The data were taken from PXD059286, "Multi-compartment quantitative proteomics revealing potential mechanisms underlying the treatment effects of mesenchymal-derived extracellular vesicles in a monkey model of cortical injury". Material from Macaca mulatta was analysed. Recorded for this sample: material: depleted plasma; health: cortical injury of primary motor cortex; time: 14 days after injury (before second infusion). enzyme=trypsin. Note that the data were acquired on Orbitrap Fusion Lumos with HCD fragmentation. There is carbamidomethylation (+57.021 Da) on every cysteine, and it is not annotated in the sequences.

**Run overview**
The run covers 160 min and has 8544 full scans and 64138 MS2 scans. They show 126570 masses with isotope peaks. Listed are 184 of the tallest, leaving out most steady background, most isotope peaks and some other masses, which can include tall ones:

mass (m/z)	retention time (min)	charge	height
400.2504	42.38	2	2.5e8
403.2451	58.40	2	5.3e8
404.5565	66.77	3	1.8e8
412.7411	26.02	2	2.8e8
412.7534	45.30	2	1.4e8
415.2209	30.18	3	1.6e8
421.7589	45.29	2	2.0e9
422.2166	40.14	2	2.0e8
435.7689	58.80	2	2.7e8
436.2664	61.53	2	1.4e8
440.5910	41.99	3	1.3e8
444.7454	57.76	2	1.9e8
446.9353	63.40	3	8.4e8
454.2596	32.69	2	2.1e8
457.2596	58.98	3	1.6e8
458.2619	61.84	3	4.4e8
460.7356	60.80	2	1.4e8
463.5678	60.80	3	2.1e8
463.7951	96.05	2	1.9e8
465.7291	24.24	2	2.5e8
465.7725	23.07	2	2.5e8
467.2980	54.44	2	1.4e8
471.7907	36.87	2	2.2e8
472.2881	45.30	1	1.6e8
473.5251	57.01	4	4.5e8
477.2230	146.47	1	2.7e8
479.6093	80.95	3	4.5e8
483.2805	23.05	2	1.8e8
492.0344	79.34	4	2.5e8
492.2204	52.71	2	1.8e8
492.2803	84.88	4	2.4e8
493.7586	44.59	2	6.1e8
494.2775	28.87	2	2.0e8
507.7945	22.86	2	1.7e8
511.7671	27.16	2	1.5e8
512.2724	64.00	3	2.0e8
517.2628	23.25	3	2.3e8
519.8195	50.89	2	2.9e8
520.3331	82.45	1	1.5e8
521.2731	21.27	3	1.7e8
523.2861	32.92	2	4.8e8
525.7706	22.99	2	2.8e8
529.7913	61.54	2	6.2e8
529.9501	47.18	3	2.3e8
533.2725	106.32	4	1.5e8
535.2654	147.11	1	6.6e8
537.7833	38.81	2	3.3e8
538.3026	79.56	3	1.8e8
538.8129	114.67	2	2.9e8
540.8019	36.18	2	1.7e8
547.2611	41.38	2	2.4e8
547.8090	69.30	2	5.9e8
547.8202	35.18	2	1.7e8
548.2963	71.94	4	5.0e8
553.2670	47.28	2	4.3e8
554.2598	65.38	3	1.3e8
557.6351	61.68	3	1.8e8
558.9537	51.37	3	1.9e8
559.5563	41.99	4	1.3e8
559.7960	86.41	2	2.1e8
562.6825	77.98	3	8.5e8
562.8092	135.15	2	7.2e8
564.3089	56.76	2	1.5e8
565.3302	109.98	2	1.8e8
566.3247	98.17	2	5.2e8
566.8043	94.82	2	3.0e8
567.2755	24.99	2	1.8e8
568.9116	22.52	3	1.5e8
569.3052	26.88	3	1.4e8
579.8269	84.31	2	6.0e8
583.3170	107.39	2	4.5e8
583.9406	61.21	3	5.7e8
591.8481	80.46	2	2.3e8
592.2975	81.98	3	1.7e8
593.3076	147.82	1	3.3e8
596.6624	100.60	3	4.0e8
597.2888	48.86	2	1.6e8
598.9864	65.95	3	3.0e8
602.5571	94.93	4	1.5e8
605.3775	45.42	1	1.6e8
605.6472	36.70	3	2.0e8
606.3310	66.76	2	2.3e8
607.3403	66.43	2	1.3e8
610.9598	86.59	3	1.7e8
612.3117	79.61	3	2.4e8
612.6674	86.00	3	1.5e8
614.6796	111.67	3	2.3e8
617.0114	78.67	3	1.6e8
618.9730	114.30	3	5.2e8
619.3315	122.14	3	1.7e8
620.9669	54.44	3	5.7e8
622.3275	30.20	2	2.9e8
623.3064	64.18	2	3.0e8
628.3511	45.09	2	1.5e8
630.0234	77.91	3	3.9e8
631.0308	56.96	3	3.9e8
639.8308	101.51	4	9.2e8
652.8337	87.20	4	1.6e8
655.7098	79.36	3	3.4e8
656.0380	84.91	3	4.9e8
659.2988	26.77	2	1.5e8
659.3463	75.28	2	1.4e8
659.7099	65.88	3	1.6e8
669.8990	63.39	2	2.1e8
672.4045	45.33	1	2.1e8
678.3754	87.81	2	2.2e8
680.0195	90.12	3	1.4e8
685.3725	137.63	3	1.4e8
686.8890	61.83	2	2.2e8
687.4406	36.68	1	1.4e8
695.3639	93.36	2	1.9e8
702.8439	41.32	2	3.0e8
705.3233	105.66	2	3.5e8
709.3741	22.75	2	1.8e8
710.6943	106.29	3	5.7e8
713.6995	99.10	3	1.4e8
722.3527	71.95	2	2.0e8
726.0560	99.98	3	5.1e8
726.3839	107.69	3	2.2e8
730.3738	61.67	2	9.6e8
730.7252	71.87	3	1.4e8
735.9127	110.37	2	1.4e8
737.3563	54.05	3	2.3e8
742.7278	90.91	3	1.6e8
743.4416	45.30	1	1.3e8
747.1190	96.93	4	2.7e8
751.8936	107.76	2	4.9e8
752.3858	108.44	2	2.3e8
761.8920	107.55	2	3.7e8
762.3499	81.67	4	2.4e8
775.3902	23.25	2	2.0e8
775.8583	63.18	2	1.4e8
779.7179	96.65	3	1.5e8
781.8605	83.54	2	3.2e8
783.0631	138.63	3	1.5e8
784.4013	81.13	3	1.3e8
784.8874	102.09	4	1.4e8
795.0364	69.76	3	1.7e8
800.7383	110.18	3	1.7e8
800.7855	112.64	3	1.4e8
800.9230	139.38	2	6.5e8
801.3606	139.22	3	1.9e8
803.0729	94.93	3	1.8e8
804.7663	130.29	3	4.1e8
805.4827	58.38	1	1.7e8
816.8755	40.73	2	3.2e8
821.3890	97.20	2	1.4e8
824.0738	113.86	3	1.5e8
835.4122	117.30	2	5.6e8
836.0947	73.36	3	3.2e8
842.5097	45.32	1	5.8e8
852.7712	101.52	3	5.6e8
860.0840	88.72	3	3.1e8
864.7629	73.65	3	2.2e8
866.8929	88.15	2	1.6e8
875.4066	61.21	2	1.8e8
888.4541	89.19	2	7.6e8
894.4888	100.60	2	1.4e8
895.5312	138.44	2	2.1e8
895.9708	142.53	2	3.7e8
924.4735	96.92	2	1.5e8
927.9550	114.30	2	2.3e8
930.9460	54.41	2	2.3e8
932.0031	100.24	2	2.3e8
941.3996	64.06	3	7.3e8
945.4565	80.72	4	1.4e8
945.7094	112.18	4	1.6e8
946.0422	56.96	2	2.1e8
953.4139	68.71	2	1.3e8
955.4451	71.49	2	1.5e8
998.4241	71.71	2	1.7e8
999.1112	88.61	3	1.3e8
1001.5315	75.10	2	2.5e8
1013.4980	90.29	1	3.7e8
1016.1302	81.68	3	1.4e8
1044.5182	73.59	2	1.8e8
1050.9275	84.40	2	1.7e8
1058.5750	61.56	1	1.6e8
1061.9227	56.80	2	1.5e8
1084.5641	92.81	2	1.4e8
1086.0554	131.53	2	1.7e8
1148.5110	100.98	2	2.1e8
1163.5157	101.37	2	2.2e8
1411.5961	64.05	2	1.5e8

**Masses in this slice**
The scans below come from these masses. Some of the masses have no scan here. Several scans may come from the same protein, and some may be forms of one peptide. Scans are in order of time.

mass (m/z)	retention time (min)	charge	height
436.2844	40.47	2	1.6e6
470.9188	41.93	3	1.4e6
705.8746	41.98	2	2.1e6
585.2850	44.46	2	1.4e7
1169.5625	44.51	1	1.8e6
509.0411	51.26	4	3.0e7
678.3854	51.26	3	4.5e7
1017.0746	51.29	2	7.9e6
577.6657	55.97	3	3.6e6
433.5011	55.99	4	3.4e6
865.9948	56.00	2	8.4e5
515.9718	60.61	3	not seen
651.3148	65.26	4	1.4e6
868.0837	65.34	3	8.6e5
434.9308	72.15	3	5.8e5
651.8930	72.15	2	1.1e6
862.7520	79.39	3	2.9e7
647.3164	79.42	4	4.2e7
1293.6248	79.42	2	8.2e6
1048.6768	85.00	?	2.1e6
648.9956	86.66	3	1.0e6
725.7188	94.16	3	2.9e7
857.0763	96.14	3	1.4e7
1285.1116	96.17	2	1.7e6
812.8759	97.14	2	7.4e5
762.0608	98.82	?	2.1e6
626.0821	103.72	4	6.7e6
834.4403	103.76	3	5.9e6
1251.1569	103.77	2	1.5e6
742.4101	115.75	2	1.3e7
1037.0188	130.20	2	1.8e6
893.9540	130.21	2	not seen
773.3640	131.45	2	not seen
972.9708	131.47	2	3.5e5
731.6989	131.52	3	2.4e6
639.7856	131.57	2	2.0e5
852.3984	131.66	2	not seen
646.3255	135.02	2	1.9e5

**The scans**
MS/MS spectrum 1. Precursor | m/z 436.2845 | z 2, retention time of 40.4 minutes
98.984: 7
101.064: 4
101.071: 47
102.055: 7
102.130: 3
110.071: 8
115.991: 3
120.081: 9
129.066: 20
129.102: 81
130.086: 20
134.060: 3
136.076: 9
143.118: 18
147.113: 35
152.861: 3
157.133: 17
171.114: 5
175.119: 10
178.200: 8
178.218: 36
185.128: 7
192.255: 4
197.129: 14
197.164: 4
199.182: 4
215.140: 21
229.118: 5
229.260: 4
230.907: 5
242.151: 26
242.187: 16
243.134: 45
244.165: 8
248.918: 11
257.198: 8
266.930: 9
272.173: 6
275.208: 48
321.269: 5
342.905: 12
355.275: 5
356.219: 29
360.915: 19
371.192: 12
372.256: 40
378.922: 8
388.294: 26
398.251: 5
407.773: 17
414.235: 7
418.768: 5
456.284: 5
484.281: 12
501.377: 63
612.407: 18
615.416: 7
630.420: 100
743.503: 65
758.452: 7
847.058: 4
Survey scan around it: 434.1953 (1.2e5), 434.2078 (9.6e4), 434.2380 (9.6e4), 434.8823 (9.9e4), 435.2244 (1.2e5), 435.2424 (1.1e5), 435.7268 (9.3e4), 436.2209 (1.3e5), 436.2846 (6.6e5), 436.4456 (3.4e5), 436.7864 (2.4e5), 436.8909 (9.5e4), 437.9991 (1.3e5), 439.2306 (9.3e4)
Hits: {"GALELIKK": "99%"}
Protein: Complement C3 (C3, H9EXI6)
Fragment ions: a2 = 101.071; Imm-E = 102.055; b2 = 129.066; y1-18 = 129.102; y1-17 = 130.086; y1 = 147.113; internal-AL-28 = 157.133; internal-AL = 185.128; internal-LE-28 = 215.140; b3 = 242.151; internal-IK = 242.187; internal-LE = 243.134; y2-18 = 257.198; y2 = 275.208; internal-LEL = 356.219; b4 = 371.192; y6(2+) = 372.256; y3 = 388.294; y7(2+) = 407.773; a5 = 456.284; b5 = 484.281; y4 = 501.377; y5-18 = 612.407; y5 = 630.420; y6 = 743.503

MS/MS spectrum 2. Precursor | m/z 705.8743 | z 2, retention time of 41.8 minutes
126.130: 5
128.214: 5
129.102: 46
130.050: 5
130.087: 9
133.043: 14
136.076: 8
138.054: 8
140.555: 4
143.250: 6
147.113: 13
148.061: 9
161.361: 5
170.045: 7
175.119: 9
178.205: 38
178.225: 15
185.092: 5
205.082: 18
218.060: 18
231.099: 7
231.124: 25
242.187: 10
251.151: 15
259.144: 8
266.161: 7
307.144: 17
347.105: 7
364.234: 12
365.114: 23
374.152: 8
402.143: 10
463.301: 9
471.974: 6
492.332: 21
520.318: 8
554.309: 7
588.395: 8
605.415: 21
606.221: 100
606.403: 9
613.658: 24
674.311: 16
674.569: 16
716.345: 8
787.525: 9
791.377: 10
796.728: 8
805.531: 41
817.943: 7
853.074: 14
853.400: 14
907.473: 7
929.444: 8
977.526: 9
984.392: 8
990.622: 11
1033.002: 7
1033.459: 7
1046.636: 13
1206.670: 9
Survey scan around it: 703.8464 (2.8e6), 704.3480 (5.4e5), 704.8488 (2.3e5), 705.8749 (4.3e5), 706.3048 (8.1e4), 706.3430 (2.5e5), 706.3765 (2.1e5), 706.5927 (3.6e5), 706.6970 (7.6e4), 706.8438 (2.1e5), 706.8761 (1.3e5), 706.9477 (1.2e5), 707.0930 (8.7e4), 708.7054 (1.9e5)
Hits: {"LKHLIVTPSGCGE": "99%"}
Protein: Complement C3 (C3, H9EXI6)
Fragment ions: y1-18 = 130.050; Imm-C(cam) = 133.043; y1 = 148.061; y2 = 205.082; b2 = 242.187; y3-18 = 347.105; internal-HLI = 364.234; y3 = 365.114; internal-PSGC = 402.143; internal-HLIV = 463.301; b4 = 492.332; b5 = 605.415; y6 = 606.221; b7-18 = 787.525; b7 = 805.531; b10 = 1046.636; b11 = 1206.670

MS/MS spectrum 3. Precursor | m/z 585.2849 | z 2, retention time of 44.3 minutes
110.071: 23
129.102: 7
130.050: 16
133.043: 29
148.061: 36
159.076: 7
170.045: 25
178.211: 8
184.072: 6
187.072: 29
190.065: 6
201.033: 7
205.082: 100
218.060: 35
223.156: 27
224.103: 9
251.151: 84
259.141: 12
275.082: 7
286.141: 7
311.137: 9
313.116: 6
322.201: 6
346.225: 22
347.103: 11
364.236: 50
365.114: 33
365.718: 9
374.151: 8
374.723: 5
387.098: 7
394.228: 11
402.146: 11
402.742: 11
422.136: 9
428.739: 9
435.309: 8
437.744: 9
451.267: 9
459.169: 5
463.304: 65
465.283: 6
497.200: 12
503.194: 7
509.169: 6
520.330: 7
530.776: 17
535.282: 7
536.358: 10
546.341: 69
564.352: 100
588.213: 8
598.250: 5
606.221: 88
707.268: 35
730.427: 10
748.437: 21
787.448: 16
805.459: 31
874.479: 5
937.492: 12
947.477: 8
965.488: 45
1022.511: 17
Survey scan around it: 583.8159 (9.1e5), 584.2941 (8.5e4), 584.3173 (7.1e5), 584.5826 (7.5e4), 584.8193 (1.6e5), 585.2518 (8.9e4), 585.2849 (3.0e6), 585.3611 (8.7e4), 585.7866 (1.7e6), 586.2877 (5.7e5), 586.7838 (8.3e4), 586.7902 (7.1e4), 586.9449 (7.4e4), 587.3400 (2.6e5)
Against scan 2, the neutral mass is about 241.18 Da lighter. Shared peaks include that scan's y1, y2, y3 and y6. Shifted by that mass: that scan's b4 to 251.151 (b2 here), b5 to 364.236 (b3 here), b7 to 564.352 (b5 here), b10 to 805.459 (b8 here), b11 to 965.488 (b9 here).
Hits: {"HLIVTPSGCGE": "99%"}
Protein: Complement C3 (C3, H9EXI6)
Fragment ions: Imm-H = 110.071; y1-18 = 130.050; Imm-C(cam) = 133.043; y1 = 148.061; y2-18 = 187.072; internal-GC-28 = 190.065; y2 = 205.082; internal-GC = 218.060; a2 = 223.156; b2 = 251.151; internal-GCG = 275.082; internal-TPS = 286.141; b6-18(2+) = 322.201; b3-18 = 346.225; y3-18 = 347.103; b3 = 364.236; y3 = 365.114; b7-18(2+) = 365.718; b7(2+) = 374.723; b8-18(2+) = 394.228; internal-PSGC = 402.146; y4 = 422.136; a4 = 435.309; internal-PSGCG = 459.169; b4 = 463.304; y5 = 509.169; a5 = 536.358; b5-18 = 546.341; b5 = 564.352; y6-18 = 588.213; y6 = 606.221; y7 = 707.268; b7-18 = 730.427; b7 = 748.437; b8-18 = 787.448; b8 = 805.459; a9 = 937.492; b9-18 = 947.477; b9 = 965.488; b10 = 1022.511

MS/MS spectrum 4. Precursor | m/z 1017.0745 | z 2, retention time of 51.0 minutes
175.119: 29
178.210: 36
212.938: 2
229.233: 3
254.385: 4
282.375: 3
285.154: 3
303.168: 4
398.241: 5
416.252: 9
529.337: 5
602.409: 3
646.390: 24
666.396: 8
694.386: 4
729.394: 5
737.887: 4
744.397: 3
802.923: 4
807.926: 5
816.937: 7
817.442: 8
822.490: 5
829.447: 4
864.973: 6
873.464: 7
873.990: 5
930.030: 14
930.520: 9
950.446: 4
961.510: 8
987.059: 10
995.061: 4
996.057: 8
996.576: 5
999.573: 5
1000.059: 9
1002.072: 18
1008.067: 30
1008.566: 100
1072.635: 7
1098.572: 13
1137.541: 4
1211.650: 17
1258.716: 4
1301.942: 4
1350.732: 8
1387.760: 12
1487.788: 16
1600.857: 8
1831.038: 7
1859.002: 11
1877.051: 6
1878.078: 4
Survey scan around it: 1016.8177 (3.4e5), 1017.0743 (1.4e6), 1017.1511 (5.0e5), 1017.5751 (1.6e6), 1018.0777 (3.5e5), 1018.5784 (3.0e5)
Hits: {"SSKIIHRIHWESASLLR": "99%"}
Protein: Complement C3 (C3, H9EXI6)
Fragment ions: y1 = 175.119; b3-18 = 285.154; b3 = 303.168; b4-18 = 398.241; b4 = 416.252; b5 = 529.337; y6 = 646.390; b6 = 666.396; b11(2+) = 694.386; b12-17(2+) = 729.394; b12(2+) = 737.887; y12-17(2+) = 744.397; b14-18(2+) = 807.926; b14(2+) = 816.937; b14(2+)+i = 817.442; b7 = 822.490; b15-17(2+) = 864.973; b15(2+) = 873.464; b16(2+) = 930.030; y8 = 961.510; prec-18(2+) = 1008.067; prec-17(2+) = 1008.566; b9 = 1072.635; y9 = 1098.572; y10 = 1211.650; b10 = 1258.716; y11-17 = 1350.732; b11 = 1387.760; y12-17 = 1487.788; y13-17 = 1600.857; a16 = 1831.038; b16 = 1859.002

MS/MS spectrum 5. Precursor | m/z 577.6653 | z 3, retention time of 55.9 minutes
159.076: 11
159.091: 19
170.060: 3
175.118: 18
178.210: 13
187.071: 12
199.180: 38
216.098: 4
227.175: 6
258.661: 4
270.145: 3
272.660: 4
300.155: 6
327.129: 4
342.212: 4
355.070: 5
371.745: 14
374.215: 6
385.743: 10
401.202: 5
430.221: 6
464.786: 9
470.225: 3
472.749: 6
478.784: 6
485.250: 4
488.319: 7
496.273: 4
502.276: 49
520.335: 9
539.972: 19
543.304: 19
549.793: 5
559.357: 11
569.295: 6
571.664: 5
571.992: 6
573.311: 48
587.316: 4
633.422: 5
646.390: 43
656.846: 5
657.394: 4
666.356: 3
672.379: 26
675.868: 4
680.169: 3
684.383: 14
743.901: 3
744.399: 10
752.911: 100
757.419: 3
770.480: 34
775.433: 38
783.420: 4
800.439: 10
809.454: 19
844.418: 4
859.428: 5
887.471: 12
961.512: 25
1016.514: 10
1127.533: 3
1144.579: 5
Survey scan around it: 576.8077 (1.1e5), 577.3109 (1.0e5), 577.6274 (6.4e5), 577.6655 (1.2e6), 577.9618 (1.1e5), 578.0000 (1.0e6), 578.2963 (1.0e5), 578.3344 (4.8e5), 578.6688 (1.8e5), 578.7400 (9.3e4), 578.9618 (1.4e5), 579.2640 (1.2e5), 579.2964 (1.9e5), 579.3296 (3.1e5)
Relative to scan 4, this peptide measures about 302.16 Da lighter. Recurring here: that scan's y1, y6 and y8. Shifted by that mass, divided by the ion's charge: scan 4's b5 to 227.175 (b2 here), b7 to 520.335 (b4 here), b9 to 770.480 (b6 here), b11(2+) to 543.304 (b8(2+) here).
Hits: {"IIHRIHWESASLLR": "99%"}
Protein: Complement C3 (C3, H9EXI6)
Fragment ions: internal-SA = 159.076; Imm-W = 159.091; y1 = 175.118; a2 = 199.180; b2 = 227.175; b6(2+) = 385.743; y8-17(2+) = 472.749; b7(2+) = 478.784; y4 = 488.319; b4 = 520.335; y13(3+) = 539.972; b8(2+) = 543.304; y9(2+) = 549.793; y5 = 559.357; prec-18(3+) = 571.664; prec-17(3+) = 571.992; b5 = 633.422; y6 = 646.390; b11-18(2+) = 656.846; y11-17(2+) = 675.868; y11(2+) = 684.383; y12-18(2+) = 743.901; y12-17(2+) = 744.399; y12(2+) = 752.911; y7-18 = 757.419; b6 = 770.480; y7 = 775.433; y13-18(2+) = 800.439; y13(2+) = 809.454; y8 = 961.512
Probable co-eluting peptide: DALTSVQESQVAQQAR, 3+, precursor 577.63. Ions: b2 = 187.071; b3 = 300.155; y3 = 374.215; b4 = 401.202; y4 = 502.276; y5 = 573.311; y6 = 672.379; y8 = 887.471; y9 = 1016.514; y10 = 1144.579

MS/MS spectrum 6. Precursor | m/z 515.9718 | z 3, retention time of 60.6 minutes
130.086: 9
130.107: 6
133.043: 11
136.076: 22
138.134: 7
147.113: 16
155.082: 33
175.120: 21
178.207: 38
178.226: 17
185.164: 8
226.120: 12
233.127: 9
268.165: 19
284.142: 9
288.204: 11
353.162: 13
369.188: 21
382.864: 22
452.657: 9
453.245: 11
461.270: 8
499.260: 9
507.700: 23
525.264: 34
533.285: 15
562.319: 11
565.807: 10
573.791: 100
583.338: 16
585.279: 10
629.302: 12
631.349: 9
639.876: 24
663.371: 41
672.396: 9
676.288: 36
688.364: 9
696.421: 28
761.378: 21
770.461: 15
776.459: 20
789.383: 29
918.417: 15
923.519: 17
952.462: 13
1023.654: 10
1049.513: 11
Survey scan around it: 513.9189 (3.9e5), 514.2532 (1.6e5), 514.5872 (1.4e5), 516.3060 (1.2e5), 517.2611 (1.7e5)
Hits: {"GPLLNKFLTTAKDK": "99%"}
Protein: Complement C3 (C3, H9EXI6)
Fragment ions: y1-17 = 130.086; y1 = 147.113; b2 = 155.082; b3 = 268.165; y4 = 461.270; y5 = 562.319; y10(2+) = 583.338; y11(2+) = 639.876; y6 = 663.371; y12(2+) = 696.421; b7 = 770.461; y7 = 776.459; y8 = 923.519

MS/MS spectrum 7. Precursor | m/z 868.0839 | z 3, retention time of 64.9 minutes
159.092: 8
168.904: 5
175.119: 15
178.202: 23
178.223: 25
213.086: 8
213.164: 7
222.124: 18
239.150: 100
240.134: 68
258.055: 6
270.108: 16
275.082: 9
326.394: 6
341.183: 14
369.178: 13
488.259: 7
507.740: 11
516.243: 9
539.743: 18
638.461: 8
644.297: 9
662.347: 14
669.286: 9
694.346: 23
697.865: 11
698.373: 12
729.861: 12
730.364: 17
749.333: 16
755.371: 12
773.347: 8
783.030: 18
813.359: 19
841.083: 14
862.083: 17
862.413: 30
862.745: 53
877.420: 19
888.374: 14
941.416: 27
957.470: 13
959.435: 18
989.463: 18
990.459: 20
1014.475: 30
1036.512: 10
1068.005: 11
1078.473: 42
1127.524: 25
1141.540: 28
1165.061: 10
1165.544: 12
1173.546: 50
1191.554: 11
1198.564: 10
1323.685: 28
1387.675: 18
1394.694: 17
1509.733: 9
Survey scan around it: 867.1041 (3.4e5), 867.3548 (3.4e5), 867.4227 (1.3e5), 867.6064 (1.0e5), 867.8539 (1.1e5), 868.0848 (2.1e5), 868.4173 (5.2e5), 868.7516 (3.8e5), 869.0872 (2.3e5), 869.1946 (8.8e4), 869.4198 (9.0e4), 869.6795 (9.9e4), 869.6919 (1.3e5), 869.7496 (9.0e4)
Hits: {"QKPDGVFQEDAPVIHQEM(ox)TGGFR": "90%"}
Protein: Complement C3 (C3, H9EXI6)
Fragment ions: y1 = 175.119; internal-PD = 213.086; b2-18 = 239.150; b2-17 = 240.134; internal-PDG = 270.108; internal-KPD = 341.183; internal-PDGV = 369.178; y9-64(2+) = 507.740; internal-PDGVF = 516.243; y9(2+) = 539.743; y12-64(2+) = 662.347; y12(2+) = 694.346; y13-64(2+) = 697.865; y13-64(2+)+i = 698.373; y13(2+) = 729.861; y13(2+)+i = 730.364; b7-17 = 755.371; y7 = 813.359; prec-18(3+) = 862.083; prec-17(3+) = 862.413; prec-17(3+)+i = 862.745; y8-64 = 877.420; y8 = 941.416; y17(2+) = 989.463; y9-64 = 1014.475; y9 = 1078.473; y21-64(2+) = 1141.540; y21(2+) = 1173.546; y10 = 1191.554; y12-64 = 1323.685; y12 = 1387.675

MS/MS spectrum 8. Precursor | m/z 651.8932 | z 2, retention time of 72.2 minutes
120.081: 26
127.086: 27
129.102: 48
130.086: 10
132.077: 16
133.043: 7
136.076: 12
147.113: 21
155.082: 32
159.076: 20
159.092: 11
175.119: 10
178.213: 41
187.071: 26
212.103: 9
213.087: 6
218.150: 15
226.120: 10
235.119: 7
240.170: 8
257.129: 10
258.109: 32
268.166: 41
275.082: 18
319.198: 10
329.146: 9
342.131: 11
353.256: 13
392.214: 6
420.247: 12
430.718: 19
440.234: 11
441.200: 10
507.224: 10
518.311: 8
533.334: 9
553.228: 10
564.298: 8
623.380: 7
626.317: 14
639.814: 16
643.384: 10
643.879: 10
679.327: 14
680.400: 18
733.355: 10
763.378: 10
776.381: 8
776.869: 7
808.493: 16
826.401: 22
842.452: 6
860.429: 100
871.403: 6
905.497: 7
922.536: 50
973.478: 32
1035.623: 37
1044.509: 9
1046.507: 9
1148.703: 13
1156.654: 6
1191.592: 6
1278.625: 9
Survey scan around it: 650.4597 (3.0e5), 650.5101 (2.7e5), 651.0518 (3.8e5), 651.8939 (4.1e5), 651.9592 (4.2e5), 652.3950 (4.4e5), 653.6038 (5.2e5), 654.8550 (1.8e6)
Compared with scan 6, this peptide measures about 243.12 Da lighter. Recurring here: that scan's b2, b3 and y1. Shifted by that mass: scan 6's y4 to 218.150 (y2 here), y5 to 319.198 (y3 here), y6 to 420.247 (y4 here), y7 to 533.334 (y5 here), y8 to 680.400 (y6 here).
Hits: {"GPLLNKFLTTAK": "99%"}
Protein: Complement C3 (C3, H9EXI6)
Fragment ions: Imm-F = 120.081; a2 = 127.086; y1-18 = 129.102; y1-17 = 130.086; y1 = 147.113; b2 = 155.082; y2 = 218.150; a3 = 240.170; b3 = 268.166; y3 = 319.198; y4 = 420.247; y9(2+) = 518.311; y5 = 533.334; b6 = 623.380; prec-17(2+) = 643.384; y6 = 680.400; y7 = 808.493; y8 = 922.536; y9 = 1035.623; y10 = 1148.703
Probable co-eluting peptide: NCQSWSSMIPHWHQR, 3+, precursor 651.96. Ions: y1 = 175.119; b2 = 275.082; y3 = 440.234; y4 = 626.317; y5 = 763.378; y6 = 860.429; y9 = 1191.592

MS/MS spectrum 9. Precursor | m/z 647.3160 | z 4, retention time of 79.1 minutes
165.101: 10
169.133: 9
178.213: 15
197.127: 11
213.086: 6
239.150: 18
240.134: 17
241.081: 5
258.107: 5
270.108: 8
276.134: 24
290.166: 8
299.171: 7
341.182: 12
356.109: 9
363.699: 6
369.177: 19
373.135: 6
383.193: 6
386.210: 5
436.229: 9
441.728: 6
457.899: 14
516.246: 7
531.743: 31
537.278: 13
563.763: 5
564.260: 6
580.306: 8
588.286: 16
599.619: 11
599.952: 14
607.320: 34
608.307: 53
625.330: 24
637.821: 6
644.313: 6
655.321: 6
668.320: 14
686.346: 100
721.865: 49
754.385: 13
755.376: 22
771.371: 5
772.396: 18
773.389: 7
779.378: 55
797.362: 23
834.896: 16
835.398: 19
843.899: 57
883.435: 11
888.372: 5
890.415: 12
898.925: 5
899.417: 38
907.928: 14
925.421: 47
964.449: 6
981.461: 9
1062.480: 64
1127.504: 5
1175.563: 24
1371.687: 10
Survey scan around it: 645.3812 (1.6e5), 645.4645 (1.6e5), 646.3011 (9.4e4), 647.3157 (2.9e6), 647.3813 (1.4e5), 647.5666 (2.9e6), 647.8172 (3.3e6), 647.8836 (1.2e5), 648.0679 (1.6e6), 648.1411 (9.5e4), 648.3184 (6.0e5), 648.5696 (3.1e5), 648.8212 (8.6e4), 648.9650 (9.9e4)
Against scan 7, the neutral mass is about 15.99 Da lighter. Moved by the same mass, divided by the ion's charge: that scan's y7 to 797.362, y8 to 925.421, y9 to 1062.480, y9(2+) to 531.743, y10 to 1175.563.
Hits: {"QKPDGVFQEDAPVIHQEMTGGFR": "99%"}
Protein: Complement C3 (C3, H9EXI6)
Fragment ions: internal-PV-28 = 169.133; internal-PV = 197.127; internal-PD = 213.086; b2-18 = 239.150; b2-17 = 240.134; internal-QE = 258.107; internal-PDG = 270.108; internal-FQ = 276.134; internal-KPD = 341.182; internal-PDGV = 369.177; internal-QED = 373.135; internal-DAPV = 383.193; y4 = 436.229; b8-18(2+) = 441.728; y12(3+) = 457.899; internal-PDGVF = 516.246; y9(2+) = 531.743; y5 = 537.278; b10-18(2+) = 563.763; b10-18(2+)+i = 564.260; y10(2+) = 588.286; b6-18 = 607.320; b6-17 = 608.307; b6 = 625.330; y11(2+) = 637.821; y6 = 668.320; y12(2+) = 686.346; y13(2+) = 721.865; b7-18 = 754.385; b7-17 = 755.376; b7 = 772.396; y14(2+) = 779.378; y7 = 797.362; y15-18(2+) = 834.896; y15-18(2+)+i = 835.398; y15(2+) = 843.899; b8-17 = 883.435; y16-18(2+) = 898.925; y16-17(2+) = 899.417; y16(2+) = 907.928; y8 = 925.421; y17(2+) = 981.461; y9 = 1062.480; b10-17 = 1127.504; y10 = 1175.563; y12 = 1371.687

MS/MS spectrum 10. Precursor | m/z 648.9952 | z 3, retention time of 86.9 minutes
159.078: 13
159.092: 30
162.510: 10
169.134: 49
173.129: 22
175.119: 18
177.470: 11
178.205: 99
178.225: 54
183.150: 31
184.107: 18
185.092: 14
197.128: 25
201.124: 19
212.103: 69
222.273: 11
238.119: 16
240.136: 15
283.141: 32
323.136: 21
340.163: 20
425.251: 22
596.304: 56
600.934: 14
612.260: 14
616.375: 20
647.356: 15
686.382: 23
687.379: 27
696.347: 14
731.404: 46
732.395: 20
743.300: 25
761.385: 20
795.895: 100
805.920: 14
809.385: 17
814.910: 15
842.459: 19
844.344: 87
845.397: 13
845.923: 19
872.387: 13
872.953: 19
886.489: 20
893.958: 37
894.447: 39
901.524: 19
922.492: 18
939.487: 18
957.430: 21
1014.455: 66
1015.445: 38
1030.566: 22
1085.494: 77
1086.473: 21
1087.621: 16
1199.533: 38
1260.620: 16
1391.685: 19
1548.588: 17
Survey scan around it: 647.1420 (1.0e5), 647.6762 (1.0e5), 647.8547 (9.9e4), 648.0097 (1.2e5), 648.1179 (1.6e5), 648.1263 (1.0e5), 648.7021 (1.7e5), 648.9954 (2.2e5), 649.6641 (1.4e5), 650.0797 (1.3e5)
Hits: {"GTPVAQMTEDAIDAERLK": "90%"}
Protein: Complement C3 (C3, H9EXI6)
Fragment ions: b2 = 159.078; b3-18 = 238.119; y16(3+) = 596.304; y5 = 616.375; y12(2+) = 696.347; y6 = 731.404; y14(2+) = 795.895; y16(2+) = 893.958; y9 = 1030.566; y12 = 1391.685

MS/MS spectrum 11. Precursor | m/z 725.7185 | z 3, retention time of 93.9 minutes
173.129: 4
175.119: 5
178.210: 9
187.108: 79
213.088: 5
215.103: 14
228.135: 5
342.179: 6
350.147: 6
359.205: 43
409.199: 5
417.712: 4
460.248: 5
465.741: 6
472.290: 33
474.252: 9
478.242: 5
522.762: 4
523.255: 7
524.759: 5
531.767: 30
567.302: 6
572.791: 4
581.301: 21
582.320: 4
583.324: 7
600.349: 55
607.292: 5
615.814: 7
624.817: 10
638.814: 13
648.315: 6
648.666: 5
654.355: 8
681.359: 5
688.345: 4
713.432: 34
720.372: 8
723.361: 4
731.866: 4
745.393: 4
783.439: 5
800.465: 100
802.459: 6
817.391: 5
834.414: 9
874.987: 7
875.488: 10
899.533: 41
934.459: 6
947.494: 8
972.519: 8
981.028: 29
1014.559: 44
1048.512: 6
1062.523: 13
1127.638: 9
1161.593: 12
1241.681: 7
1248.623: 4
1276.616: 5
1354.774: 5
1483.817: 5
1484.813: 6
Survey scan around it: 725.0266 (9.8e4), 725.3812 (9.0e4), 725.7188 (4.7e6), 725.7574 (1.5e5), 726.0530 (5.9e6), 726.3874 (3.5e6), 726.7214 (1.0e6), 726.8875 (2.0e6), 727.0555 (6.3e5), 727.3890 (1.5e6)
Hits: {"DVPDHKELNLDVSIQLPSR": "50%", "DVPDHKELNLDVSLQLPSR": "50%"}
Protein: Complement C3 (C3, H9EXI6)
Fragment ions, taking the likeliest candidate: y1 = 175.119; a2 = 187.108; internal-PD = 213.088; b2 = 215.103; y4-17(2+) = 228.135; y3-17 = 342.179; internal-PDH = 350.147; y3 = 359.205; y4 = 472.290; internal-PDHK = 478.242; b9(2+) = 524.759; b10-17(2+) = 572.791; b10(2+) = 581.301; y5-17 = 583.324; y5 = 600.349; b11(2+) = 638.814; y17(3+) = 654.355; b12(2+) = 688.345; y6 = 713.432; internal-PDHKEL = 720.372; b13(2+) = 731.866; y7-17 = 783.439; y7 = 800.465; y15(2+) = 874.987; y15(2+)+i = 875.488; y8 = 899.533; b8 = 934.459; y17-17(2+) = 972.519; y17(2+) = 981.028; y9 = 1014.559; b9 = 1048.512; y10 = 1127.638; b10 = 1161.593; y11 = 1241.681; a11 = 1248.623; b11 = 1276.616; y12 = 1354.774; y13 = 1483.817; y13+i = 1484.813

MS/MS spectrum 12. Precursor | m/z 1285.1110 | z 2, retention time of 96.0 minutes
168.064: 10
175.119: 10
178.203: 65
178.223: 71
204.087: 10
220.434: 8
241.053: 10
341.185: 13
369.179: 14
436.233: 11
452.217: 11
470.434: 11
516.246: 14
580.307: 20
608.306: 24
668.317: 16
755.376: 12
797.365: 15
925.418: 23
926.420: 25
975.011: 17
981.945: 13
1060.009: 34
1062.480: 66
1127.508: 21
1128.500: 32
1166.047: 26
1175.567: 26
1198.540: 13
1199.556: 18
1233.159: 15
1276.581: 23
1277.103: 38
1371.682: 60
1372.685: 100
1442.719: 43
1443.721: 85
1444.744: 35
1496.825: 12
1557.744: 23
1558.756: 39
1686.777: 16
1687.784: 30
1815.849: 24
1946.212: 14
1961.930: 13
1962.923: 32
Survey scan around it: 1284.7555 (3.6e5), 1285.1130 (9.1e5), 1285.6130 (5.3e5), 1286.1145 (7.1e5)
Compared with scan 9, this peptide measures about 17.03 Da lighter. Shared peaks include that scan's y4, y6, y7, y8, y9, y10 and y12. Moved by the same mass: scan 9's b6 to 608.306, b7 to 755.376.
Hits: {"(pyro)-QKPDGVFQEDAPVIHQEMTGGFR": "99%"}
Protein: Complement C3 (C3, H9EXI6)
Fragment ions: y1 = 175.119; internal-KPD = 341.185; internal-PDGV = 369.179; y4 = 436.233; b4 = 452.217; internal-PDGVF = 516.246; a6 = 580.307; b6 = 608.306; y6 = 668.317; b7 = 755.376; y7 = 797.365; y8 = 925.418; y8+i = 926.420; y9 = 1062.480; b10 = 1127.508; y10 = 1175.567; b11 = 1198.540; prec-17(2+) = 1276.581; y12 = 1371.682; y13 = 1442.719; y14 = 1557.744; y14+i = 1558.756; y15 = 1686.777; y15+i = 1687.784; y17 = 1961.930

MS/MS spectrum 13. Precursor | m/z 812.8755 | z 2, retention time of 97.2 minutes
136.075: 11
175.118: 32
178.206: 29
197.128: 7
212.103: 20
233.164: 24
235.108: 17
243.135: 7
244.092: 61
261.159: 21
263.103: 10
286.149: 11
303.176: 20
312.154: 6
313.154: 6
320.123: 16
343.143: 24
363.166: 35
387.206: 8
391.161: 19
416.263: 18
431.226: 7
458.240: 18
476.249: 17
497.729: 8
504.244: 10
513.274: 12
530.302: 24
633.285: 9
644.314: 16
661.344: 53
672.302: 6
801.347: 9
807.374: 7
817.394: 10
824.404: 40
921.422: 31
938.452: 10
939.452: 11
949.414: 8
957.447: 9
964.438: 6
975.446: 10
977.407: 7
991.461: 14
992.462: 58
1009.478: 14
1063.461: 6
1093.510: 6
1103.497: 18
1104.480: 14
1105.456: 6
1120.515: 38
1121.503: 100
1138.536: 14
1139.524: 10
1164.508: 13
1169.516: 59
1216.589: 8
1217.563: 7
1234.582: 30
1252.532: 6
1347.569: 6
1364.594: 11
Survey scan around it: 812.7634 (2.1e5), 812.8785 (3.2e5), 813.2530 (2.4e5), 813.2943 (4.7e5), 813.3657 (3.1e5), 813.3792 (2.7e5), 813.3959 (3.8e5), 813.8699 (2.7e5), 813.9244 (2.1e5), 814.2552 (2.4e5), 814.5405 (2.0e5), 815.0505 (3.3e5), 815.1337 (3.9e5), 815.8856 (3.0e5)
Hits: {"AGDFLEAN(-nh3)YMNLQR": "70%"}
Protein: Complement C3 (C3, H9EXI6), if the peptide is right
Fragment ions: Imm-Y = 136.075; y1 = 175.118; internal-FL-28 = 233.164; internal-DF-28 = 235.108; internal-LE = 243.135; b3 = 244.092; internal-FL = 261.159; internal-DF = 263.103; y2-17 = 286.149; y2 = 303.176; internal-GDF = 320.123; a4 = 363.166; b4 = 391.161; y3 = 416.263; a5 = 476.249; b5 = 504.244; y4-17 = 513.274; y4 = 530.302; b6 = 633.285; y5-17 = 644.314; y5 = 661.344; b8 = 801.347; y6-17 = 807.374; y6 = 824.404; y7 = 921.422; y8 = 992.462; y9-18 = 1103.497; y9-17 = 1104.480; y9 = 1121.503; y10-18 = 1216.589; y10-17 = 1217.563; y10 = 1234.582

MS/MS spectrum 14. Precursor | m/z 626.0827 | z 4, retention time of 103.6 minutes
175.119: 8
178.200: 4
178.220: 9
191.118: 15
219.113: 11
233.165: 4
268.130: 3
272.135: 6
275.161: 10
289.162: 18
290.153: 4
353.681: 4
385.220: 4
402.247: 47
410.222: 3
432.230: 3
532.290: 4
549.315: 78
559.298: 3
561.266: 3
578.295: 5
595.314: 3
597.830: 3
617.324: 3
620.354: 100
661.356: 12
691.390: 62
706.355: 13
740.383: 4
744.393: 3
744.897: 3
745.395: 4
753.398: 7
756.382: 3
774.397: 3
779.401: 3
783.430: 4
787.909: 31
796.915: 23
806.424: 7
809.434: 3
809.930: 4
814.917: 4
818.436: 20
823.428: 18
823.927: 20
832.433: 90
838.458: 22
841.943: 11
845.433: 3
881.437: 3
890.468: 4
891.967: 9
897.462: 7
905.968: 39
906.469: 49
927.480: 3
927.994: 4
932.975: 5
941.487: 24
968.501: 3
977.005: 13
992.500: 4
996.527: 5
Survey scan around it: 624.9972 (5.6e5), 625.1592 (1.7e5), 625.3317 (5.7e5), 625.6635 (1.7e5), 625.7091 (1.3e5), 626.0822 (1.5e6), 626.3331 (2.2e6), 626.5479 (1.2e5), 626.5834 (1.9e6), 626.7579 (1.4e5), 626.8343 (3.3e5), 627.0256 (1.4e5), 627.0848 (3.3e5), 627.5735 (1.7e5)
Hits: {"KGYTQQLAFRQPSSAFAAFLNR": "99%"}
Protein: Complement C3 (C3, H9EXI6)
Fragment ions: y1 = 175.119; internal-AF-28 = 191.118; internal-AF = 219.113; y2-17 = 272.135; y4(2+) = 275.161; y2 = 289.162; internal-AFA = 290.153; b6(2+) = 353.681; y3-17 = 385.220; y3 = 402.247; b7(2+) = 410.222; y4-17 = 532.290; y4 = 549.315; b5-17 = 561.266; b5 = 578.295; y5 = 620.354; b11(2+) = 661.356; y6 = 691.390; b6 = 706.355; b13-18(2+) = 744.393; b13-18(2+)+i = 744.897; b13-18(2+)+2i = 745.395; b13(2+) = 753.398; b14-18(2+) = 787.909; b14(2+) = 796.915; y14(2+) = 806.424; b15-18(2+) = 823.428; b15-17(2+) = 823.927; b15(2+) = 832.433; y7 = 838.458; y15(2+) = 841.943; b8 = 890.468; b16-17(2+) = 897.462; b16(2+) = 905.968; b16(2+)+i = 906.469; b17-17(2+) = 932.975; b17(2+) = 941.487; b18-17(2+) = 968.501; b18(2+) = 977.005; y9 = 996.527

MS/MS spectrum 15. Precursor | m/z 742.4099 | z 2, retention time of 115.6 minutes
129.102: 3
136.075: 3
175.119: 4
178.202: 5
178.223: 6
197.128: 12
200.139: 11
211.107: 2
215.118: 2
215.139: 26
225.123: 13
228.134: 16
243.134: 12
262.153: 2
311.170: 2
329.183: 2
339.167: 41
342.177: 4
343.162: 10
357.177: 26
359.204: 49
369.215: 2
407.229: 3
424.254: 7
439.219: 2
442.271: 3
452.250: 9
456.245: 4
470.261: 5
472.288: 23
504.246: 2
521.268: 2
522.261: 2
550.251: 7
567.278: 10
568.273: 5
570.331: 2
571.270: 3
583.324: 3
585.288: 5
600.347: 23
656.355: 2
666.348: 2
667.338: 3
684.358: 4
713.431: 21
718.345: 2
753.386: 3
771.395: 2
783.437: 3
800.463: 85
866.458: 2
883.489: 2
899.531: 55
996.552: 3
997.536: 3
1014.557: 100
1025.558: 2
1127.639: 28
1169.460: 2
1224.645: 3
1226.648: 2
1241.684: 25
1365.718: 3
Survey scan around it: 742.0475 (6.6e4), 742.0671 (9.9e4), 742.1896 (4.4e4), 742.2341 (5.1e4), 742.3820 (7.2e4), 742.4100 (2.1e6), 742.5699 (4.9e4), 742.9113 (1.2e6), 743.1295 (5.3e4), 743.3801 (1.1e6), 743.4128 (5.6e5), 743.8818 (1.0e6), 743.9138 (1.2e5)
Hits: {"ELNLDVSIQLPSR": "50%", "ELNLDVSLQLPSR": "50%"}
Protein: Complement C3 (C3, H9EXI6)
Fragment ions, taking the likeliest candidate: y1 = 175.119; internal-LN-28 = 200.139; a2 = 215.139; b2-18 = 225.123; internal-LN = 228.134; b2 = 243.134; y2 = 262.153; a3 = 329.183; b3-18 = 339.167; y3-17 = 342.177; internal-NLD = 343.162; b3 = 357.177; y3 = 359.204; b4-18 = 452.250; internal-LNLD = 456.245; b4 = 470.261; y4 = 472.288; b5-18 = 567.278; y5-17 = 583.324; b5 = 585.288; y5 = 600.347; b6-18 = 666.348; b6 = 684.358; y6 = 713.431; b7 = 771.395; y7-17 = 783.437; y7 = 800.463; b8-18 = 866.458; y8 = 899.531; y9-18 = 996.552; y9-17 = 997.536; y9 = 1014.557; y10 = 1127.639; y11 = 1241.684

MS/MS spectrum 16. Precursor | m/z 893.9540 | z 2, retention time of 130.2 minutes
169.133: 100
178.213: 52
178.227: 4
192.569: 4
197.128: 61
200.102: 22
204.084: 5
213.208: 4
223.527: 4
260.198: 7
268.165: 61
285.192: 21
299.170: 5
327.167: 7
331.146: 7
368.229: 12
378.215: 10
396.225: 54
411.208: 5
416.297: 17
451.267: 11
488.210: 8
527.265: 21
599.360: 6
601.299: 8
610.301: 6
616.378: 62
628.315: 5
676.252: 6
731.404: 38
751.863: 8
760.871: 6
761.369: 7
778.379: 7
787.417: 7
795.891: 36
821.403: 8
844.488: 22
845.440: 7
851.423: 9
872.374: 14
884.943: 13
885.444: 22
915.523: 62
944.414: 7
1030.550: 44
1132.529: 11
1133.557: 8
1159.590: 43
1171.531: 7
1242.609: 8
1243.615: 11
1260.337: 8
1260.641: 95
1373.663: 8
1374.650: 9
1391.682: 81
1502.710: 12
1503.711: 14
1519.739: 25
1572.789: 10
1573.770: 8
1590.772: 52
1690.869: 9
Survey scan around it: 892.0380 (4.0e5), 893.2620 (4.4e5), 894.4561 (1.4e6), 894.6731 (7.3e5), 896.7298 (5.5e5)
Against scan 10, this peptide measures about 158.07 Da lighter. Shared peaks include scan 10's y5, y6, y9, y12 and y14(2+).
Hits: {"PVAQMTEDAIDAERLK": "99%"}
Protein: Complement C3 (C3, H9EXI6)
Fragment ions: a2 = 169.133; b2 = 197.128; internal-AQ = 200.102; y2 = 260.198; b3 = 268.165; internal-VAQ = 299.170; internal-AQM = 331.146; a4 = 368.229; b4-18 = 378.215; b4 = 396.225; y3 = 416.297; b5 = 527.265; b6-18 = 610.301; y5 = 616.378; b6 = 628.315; y6 = 731.404; y13-17(2+) = 751.863; y14(2+) = 795.891; y7 = 844.488; b8 = 872.374; prec-18(2+) = 884.943; prec-17(2+) = 885.444; y8 = 915.523; y9 = 1030.550; y10 = 1159.590; b11 = 1171.531; y11-17 = 1243.615; y11 = 1260.641; y12-18 = 1373.663; y12-17 = 1374.650; y12 = 1391.682; y13-17 = 1502.710; y13-17+i = 1503.711; y13 = 1519.739; y14 = 1590.772

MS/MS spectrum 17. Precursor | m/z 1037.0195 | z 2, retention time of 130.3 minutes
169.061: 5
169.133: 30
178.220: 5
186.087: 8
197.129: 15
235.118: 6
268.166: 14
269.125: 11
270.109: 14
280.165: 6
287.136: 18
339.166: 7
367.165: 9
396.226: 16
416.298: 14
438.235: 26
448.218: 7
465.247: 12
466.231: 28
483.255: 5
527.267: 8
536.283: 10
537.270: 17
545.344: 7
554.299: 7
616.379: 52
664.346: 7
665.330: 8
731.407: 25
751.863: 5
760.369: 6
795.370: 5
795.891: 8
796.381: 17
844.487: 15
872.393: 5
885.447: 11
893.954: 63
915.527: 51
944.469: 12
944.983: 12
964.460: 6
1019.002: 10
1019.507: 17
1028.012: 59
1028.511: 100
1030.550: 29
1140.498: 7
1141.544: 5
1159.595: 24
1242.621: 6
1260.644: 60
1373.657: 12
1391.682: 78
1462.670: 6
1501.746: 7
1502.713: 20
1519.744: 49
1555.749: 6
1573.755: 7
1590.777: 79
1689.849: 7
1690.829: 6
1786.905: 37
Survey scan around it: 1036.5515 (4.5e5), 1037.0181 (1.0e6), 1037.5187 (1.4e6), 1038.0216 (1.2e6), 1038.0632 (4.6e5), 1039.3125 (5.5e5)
Against scan 10, this peptide measures about 128.06 Da heavier. The peaks in common include that scan's y5, y6, y9, y12, y14(2+) and y16(2+). Shifted by that mass, divided by the ion's charge: scan 10's b2 to 287.136 (b3 here), y12(2+) to 760.369 (y13(2+) here).
Hits: {"QGTPVAQMTEDAIDAERLK": "99%"}
Protein: Complement C3 (C3, H9EXI6)
Fragment ions: b2-17 = 169.061; internal-PV-28 = 169.133; b2 = 186.087; internal-PV = 197.129; internal-PVA = 268.166; b3-18 = 269.125; b3-17 = 270.109; b3 = 287.136; b4-17 = 367.165; internal-PVAQ = 396.226; y3 = 416.298; b5-18 = 465.247; b5-17 = 466.231; b5 = 483.255; internal-PVAQM = 527.267; b6-18 = 536.283; b6-17 = 537.270; y4 = 545.344; b6 = 554.299; y5 = 616.379; b7-18 = 664.346; b7-17 = 665.330; y6 = 731.407; y13-17(2+) = 751.863; y13(2+) = 760.369; y14(2+) = 795.891; y7 = 844.487; y16-17(2+) = 885.447; y16(2+) = 893.954; y8 = 915.527; y17(2+) = 944.469; prec-18(2+) = 1028.012; prec-17(2+) = 1028.511; y9 = 1030.550; b11-18 = 1140.498; y10 = 1159.595; y11-18 = 1242.621; y11 = 1260.644; y12-18 = 1373.657; y12 = 1391.682; y13-18 = 1501.746; y13-17 = 1502.713; y13 = 1519.744; y14-17 = 1573.755; y14 = 1590.777; y15 = 1689.849; y16 = 1786.905

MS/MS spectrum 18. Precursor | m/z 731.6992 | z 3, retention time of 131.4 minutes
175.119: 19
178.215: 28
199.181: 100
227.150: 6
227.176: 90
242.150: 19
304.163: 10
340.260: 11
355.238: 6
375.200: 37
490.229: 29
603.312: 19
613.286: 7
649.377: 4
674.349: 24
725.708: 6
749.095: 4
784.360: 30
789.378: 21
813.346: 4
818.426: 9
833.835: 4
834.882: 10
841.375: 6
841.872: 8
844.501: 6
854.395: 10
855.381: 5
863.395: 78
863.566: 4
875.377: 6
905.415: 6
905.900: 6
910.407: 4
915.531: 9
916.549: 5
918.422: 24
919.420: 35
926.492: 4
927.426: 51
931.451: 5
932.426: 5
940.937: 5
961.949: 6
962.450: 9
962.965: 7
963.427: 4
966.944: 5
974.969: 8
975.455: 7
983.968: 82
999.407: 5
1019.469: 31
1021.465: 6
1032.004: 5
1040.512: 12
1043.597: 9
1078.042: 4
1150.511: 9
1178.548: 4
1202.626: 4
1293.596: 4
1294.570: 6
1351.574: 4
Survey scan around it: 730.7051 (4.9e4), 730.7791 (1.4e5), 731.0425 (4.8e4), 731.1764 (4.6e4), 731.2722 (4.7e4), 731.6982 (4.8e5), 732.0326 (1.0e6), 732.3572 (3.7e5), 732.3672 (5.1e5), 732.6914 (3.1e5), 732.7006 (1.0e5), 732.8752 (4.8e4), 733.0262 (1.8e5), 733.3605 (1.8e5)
Hits: no reliable match

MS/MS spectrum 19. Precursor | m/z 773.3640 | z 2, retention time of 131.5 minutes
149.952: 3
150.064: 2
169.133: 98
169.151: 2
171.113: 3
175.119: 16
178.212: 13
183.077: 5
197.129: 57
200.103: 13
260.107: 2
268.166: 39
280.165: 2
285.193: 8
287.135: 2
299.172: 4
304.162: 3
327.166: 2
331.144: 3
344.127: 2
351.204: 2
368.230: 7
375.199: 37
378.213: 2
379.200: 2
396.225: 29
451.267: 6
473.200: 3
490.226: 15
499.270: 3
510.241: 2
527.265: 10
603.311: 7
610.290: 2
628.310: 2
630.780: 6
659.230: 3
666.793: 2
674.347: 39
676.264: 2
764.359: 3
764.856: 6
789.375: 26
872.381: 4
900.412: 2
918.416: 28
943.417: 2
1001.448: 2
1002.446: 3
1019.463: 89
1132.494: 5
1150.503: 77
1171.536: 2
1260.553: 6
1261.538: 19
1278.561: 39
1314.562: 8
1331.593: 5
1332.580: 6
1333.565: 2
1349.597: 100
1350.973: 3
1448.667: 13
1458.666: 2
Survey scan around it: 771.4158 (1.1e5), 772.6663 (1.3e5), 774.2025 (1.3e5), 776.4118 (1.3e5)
Compared with scan 16, the neutral mass is about 241.18 Da lighter. Shared peaks include that scan's b2, b3, b4, b5, b6, b8 and b11. Moved by the same mass: that scan's y3 to 175.119 (y1 here), y5 to 375.199 (y3 here), y6 to 490.226 (y4 here), y7 to 603.311 (y5 here), y8 to 674.347 (y6 here).
Hits: {"PVAQMTEDAIDAER": "99%"}
Protein: Complement C3 (C3, H9EXI6)
Fragment ions: a2 = 169.133; internal-VA = 171.113; y1 = 175.119; b2 = 197.129; internal-AQ = 200.103; internal-QM = 260.107; b3 = 268.166; y2-17 = 287.135; internal-VAQ = 299.172; y2 = 304.162; internal-AQM = 331.144; a4 = 368.230; y3 = 375.199; b4-18 = 378.213; b4-17 = 379.200; b4 = 396.225; y4-17 = 473.200; y4 = 490.226; a5 = 499.270; y9(2+) = 510.241; b5 = 527.265; y5 = 603.311; b6 = 628.310; y11-18(2+) = 630.780; y12-17(2+) = 666.793; y6 = 674.347; prec-18(2+) = 764.359; prec-17(2+) = 764.856; y7 = 789.375; b8 = 872.381; y8-18 = 900.412; y8 = 918.416; b9 = 943.417; y9-18 = 1001.448; y9-17 = 1002.446; y9 = 1019.463; y10-18 = 1132.494; y10 = 1150.503; b11 = 1171.536; y11-18 = 1260.553; y11-17 = 1261.538; y11 = 1278.561; y12-18 = 1331.593; y12-17 = 1332.580; y12 = 1349.597; y13 = 1448.667

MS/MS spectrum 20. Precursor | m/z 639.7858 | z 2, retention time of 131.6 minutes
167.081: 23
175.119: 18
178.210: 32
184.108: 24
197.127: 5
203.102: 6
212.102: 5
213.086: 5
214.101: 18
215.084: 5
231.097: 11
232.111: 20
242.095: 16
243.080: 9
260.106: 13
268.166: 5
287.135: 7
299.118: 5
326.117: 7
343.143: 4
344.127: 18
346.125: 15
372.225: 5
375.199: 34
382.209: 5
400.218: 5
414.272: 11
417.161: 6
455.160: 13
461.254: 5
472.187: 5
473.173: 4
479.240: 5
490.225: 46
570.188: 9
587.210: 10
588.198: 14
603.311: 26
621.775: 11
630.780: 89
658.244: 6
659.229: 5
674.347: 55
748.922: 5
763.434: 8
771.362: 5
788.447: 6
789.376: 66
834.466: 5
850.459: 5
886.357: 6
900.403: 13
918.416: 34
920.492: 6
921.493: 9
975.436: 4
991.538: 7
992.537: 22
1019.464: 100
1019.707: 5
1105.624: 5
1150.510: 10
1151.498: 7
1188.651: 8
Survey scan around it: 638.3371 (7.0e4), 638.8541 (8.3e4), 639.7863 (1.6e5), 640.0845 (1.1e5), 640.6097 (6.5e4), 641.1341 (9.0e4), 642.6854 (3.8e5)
Compared with scan 19, the neutral mass is about 267.16 Da lighter. The peaks in common include scan 19's y3, y4, y5, y6, y7, y8, y9 and y10. Moved by the same mass: that scan's b5 to 260.106 (b2 here).
Hits: {"QMTEDAIDAER": "99%"}
Protein: Complement C3 (C3, H9EXI6)
Fragment ions: y1 = 175.119; internal-TE-28 = 203.102; internal-TE-18 = 213.086; internal-TE = 231.097; a2 = 232.111; b2-18 = 242.095; b2-17 = 243.080; b2 = 260.106; y2-17 = 287.135; b3-18 = 343.143; b3-17 = 344.127; internal-TED = 346.125; y3 = 375.199; internal-TEDA = 417.161; b4-18 = 472.187; b4-17 = 473.173; y4 = 490.225; b5-18 = 587.210; b5-17 = 588.198; y5 = 603.311; prec-18(2+) = 630.780; b6-18 = 658.244; b6-17 = 659.229; y6 = 674.347; y7-18 = 771.362; y7 = 789.376; b8-18 = 886.357; y8-18 = 900.403; y8 = 918.416; y9 = 1019.464; y10 = 1150.510

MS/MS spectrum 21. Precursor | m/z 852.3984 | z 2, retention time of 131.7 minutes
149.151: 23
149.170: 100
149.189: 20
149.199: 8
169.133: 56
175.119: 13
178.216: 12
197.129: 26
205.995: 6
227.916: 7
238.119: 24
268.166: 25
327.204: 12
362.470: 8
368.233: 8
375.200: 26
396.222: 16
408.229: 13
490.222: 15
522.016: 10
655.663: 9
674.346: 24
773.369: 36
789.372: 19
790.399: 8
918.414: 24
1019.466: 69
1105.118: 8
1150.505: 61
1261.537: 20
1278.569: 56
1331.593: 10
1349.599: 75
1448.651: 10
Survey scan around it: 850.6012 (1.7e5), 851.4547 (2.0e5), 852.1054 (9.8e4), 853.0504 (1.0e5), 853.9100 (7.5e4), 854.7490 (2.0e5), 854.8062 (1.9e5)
Against scan 19, this peptide measures about 158.07 Da heavier. Recurring here: scan 19's y6, y7, y8, y9, y10, y11, y12 and y13.
Hits: {"GTPVAQMTEDAIDAER": "99%"}
Protein: Complement C3 (C3, H9EXI6)
Fragment ions: internal-PV-28 = 169.133; y1 = 175.119; internal-PV = 197.129; b3-18 = 238.119; internal-PVA = 268.166; y3 = 375.200; internal-PVAQ = 396.222; b5-18 = 408.229; y4 = 490.222; y6 = 674.346; y14(2+) = 773.369; y7 = 789.372; y8 = 918.414; y9 = 1019.466; y10 = 1150.505; y11-17 = 1261.537; y11 = 1278.569; y12-18 = 1331.593; y12 = 1349.599; y13 = 1448.651

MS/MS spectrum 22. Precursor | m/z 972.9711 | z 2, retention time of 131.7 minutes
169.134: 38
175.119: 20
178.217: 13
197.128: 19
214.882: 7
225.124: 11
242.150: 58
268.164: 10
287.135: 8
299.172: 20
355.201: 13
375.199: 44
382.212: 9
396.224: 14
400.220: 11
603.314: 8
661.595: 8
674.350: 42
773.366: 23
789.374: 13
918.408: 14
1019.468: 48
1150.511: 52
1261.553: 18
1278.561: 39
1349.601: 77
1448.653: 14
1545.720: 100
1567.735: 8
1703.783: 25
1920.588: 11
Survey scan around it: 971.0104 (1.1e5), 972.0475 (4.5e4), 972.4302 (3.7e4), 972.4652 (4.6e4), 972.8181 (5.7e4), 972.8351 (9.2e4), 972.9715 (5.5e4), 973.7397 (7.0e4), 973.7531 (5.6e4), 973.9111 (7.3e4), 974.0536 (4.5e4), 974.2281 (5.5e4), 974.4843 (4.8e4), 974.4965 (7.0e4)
Compared with scan 21, the neutral mass is about 241.15 Da heavier. Recurring here: scan 21's y7, y8, y9, y10, y11, y12, y13 and y14(2+).
Hits: {"LQGTPVAQMTEDAIDAER": "99%"}
Protein: Complement C3 (C3, H9EXI6)
Fragment ions: internal-PV-28 = 169.134; y1 = 175.119; internal-PV = 197.128; b2-17 = 225.124; b2 = 242.150; internal-PVA = 268.164; y2-17 = 287.135; b3 = 299.172; internal-GTPV = 355.201; y3 = 375.199; b4-18 = 382.212; internal-PVAQ = 396.224; b4 = 400.220; y5 = 603.314; y6 = 674.350; y14(2+) = 773.366; y7 = 789.374; y8 = 918.408; y9 = 1019.468; y10 = 1150.511; y11-17 = 1261.553; y11 = 1278.561; y12 = 1349.601; y13 = 1448.653; y14 = 1545.720; y16 = 1703.783

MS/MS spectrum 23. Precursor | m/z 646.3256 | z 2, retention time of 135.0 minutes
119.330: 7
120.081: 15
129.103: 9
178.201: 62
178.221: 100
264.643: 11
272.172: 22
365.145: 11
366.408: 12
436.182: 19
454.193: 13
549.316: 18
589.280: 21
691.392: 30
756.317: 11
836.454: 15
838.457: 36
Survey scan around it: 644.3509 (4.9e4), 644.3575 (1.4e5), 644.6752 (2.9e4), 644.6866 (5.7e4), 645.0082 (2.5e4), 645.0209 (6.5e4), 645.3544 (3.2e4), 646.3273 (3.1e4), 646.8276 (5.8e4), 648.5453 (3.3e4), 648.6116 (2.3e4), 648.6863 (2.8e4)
Compared with scan 14, this peptide measures about 1209.67 Da lighter. Recurring here: scan 14's y4, y6 and y7.
Hits: {"(pyro)-QPSSAFAAFLNR": "90%"}
Protein: Complement C3 (C3, H9EXI6)
Fragment ions: Imm-F = 120.081; b4-18 = 365.145; b5-18 = 436.182; b5 = 454.193; y4 = 549.316; y6 = 691.392; y7 = 838.457

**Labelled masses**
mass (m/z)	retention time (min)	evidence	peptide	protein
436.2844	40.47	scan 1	GALELIKK	Complement C3 (H9EXI6)
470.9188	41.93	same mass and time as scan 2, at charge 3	LKHLIVTPSGCGE	Complement C3 (H9EXI6)
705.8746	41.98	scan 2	LKHLIVTPSGCGE	Complement C3 (H9EXI6)
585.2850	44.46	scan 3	HLIVTPSGCGE	Complement C3 (H9EXI6)
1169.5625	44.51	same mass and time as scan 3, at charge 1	HLIVTPSGCGE	Complement C3 (H9EXI6)
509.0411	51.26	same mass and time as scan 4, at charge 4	SSKIIHRIHWESASLLR	Complement C3 (H9EXI6)
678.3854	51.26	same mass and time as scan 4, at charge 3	SSKIIHRIHWESASLLR	Complement C3 (H9EXI6)
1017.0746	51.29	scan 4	SSKIIHRIHWESASLLR	Complement C3 (H9EXI6)
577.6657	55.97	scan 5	IIHRIHWESASLLR	Complement C3 (H9EXI6)
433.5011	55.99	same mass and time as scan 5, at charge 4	IIHRIHWESASLLR	Complement C3 (H9EXI6)
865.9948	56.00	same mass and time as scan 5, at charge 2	IIHRIHWESASLLR	Complement C3 (H9EXI6)
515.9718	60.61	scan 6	GPLLNKFLTTAKDK	Complement C3 (H9EXI6)
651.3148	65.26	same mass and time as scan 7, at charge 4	QKPDGVFQEDAPVIHQEM(ox)TGGFR	Complement C3 (H9EXI6)
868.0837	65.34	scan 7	QKPDGVFQEDAPVIHQEM(ox)TGGFR	Complement C3 (H9EXI6)
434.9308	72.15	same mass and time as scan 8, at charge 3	GPLLNKFLTTAK	Complement C3 (H9EXI6)
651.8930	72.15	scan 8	GPLLNKFLTTAK	Complement C3 (H9EXI6)
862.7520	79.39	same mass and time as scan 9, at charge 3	QKPDGVFQEDAPVIHQEMTGGFR	Complement C3 (H9EXI6)
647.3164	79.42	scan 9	QKPDGVFQEDAPVIHQEMTGGFR	Complement C3 (H9EXI6)
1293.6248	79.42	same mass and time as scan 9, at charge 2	QKPDGVFQEDAPVIHQEMTGGFR	Complement C3 (H9EXI6)
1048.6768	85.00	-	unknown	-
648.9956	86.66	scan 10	GTPVAQMTEDAIDAERLK	Complement C3 (H9EXI6)
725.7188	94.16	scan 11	DVPDHKELNLDVSIQLPSR (I or L uncertain)	Complement C3 (H9EXI6)
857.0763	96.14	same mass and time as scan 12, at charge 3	(pyro)-QKPDGVFQEDAPVIHQEMTGGFR	Complement C3 (H9EXI6)
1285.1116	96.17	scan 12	(pyro)-QKPDGVFQEDAPVIHQEMTGGFR	Complement C3 (H9EXI6)
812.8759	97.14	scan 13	AGDFLEAN(-nh3)YMNLQR (uncertain)	Complement C3 (H9EXI6), if the peptide is right
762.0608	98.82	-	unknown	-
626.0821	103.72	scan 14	KGYTQQLAFRQPSSAFAAFLNR	Complement C3 (H9EXI6)
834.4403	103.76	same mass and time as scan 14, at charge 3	KGYTQQLAFRQPSSAFAAFLNR	Complement C3 (H9EXI6)
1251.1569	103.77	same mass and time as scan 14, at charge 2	KGYTQQLAFRQPSSAFAAFLNR	Complement C3 (H9EXI6)
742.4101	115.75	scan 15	ELNLDVSIQLPSR (I or L uncertain)	Complement C3 (H9EXI6)
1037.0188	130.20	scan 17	QGTPVAQMTEDAIDAERLK	Complement C3 (H9EXI6)
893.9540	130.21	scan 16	PVAQMTEDAIDAERLK	Complement C3 (H9EXI6)
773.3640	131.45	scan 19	PVAQMTEDAIDAER	Complement C3 (H9EXI6)
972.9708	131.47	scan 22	LQGTPVAQMTEDAIDAER	Complement C3 (H9EXI6)
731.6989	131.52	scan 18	unknown	-
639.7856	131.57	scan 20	QMTEDAIDAER	Complement C3 (H9EXI6)
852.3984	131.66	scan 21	GTPVAQMTEDAIDAER	Complement C3 (H9EXI6)
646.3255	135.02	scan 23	(pyro)-QPSSAFAAFLNR	Complement C3 (H9EXI6)

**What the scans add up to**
- Scans 1, 2, 3, 4, 5, 6, 7, 8, 9, 10, 11, 12, 14, 15, 16, 17, 19, 20, 21, 22 and 23: 19 peptides of Complement C3 (C3, H9EXI6). These scans cover residues 982-1012, 1044-1072, 1112-1134, 1204-1217 and 1285-1320 of its 1663 residues. Scan 13 may belong here too.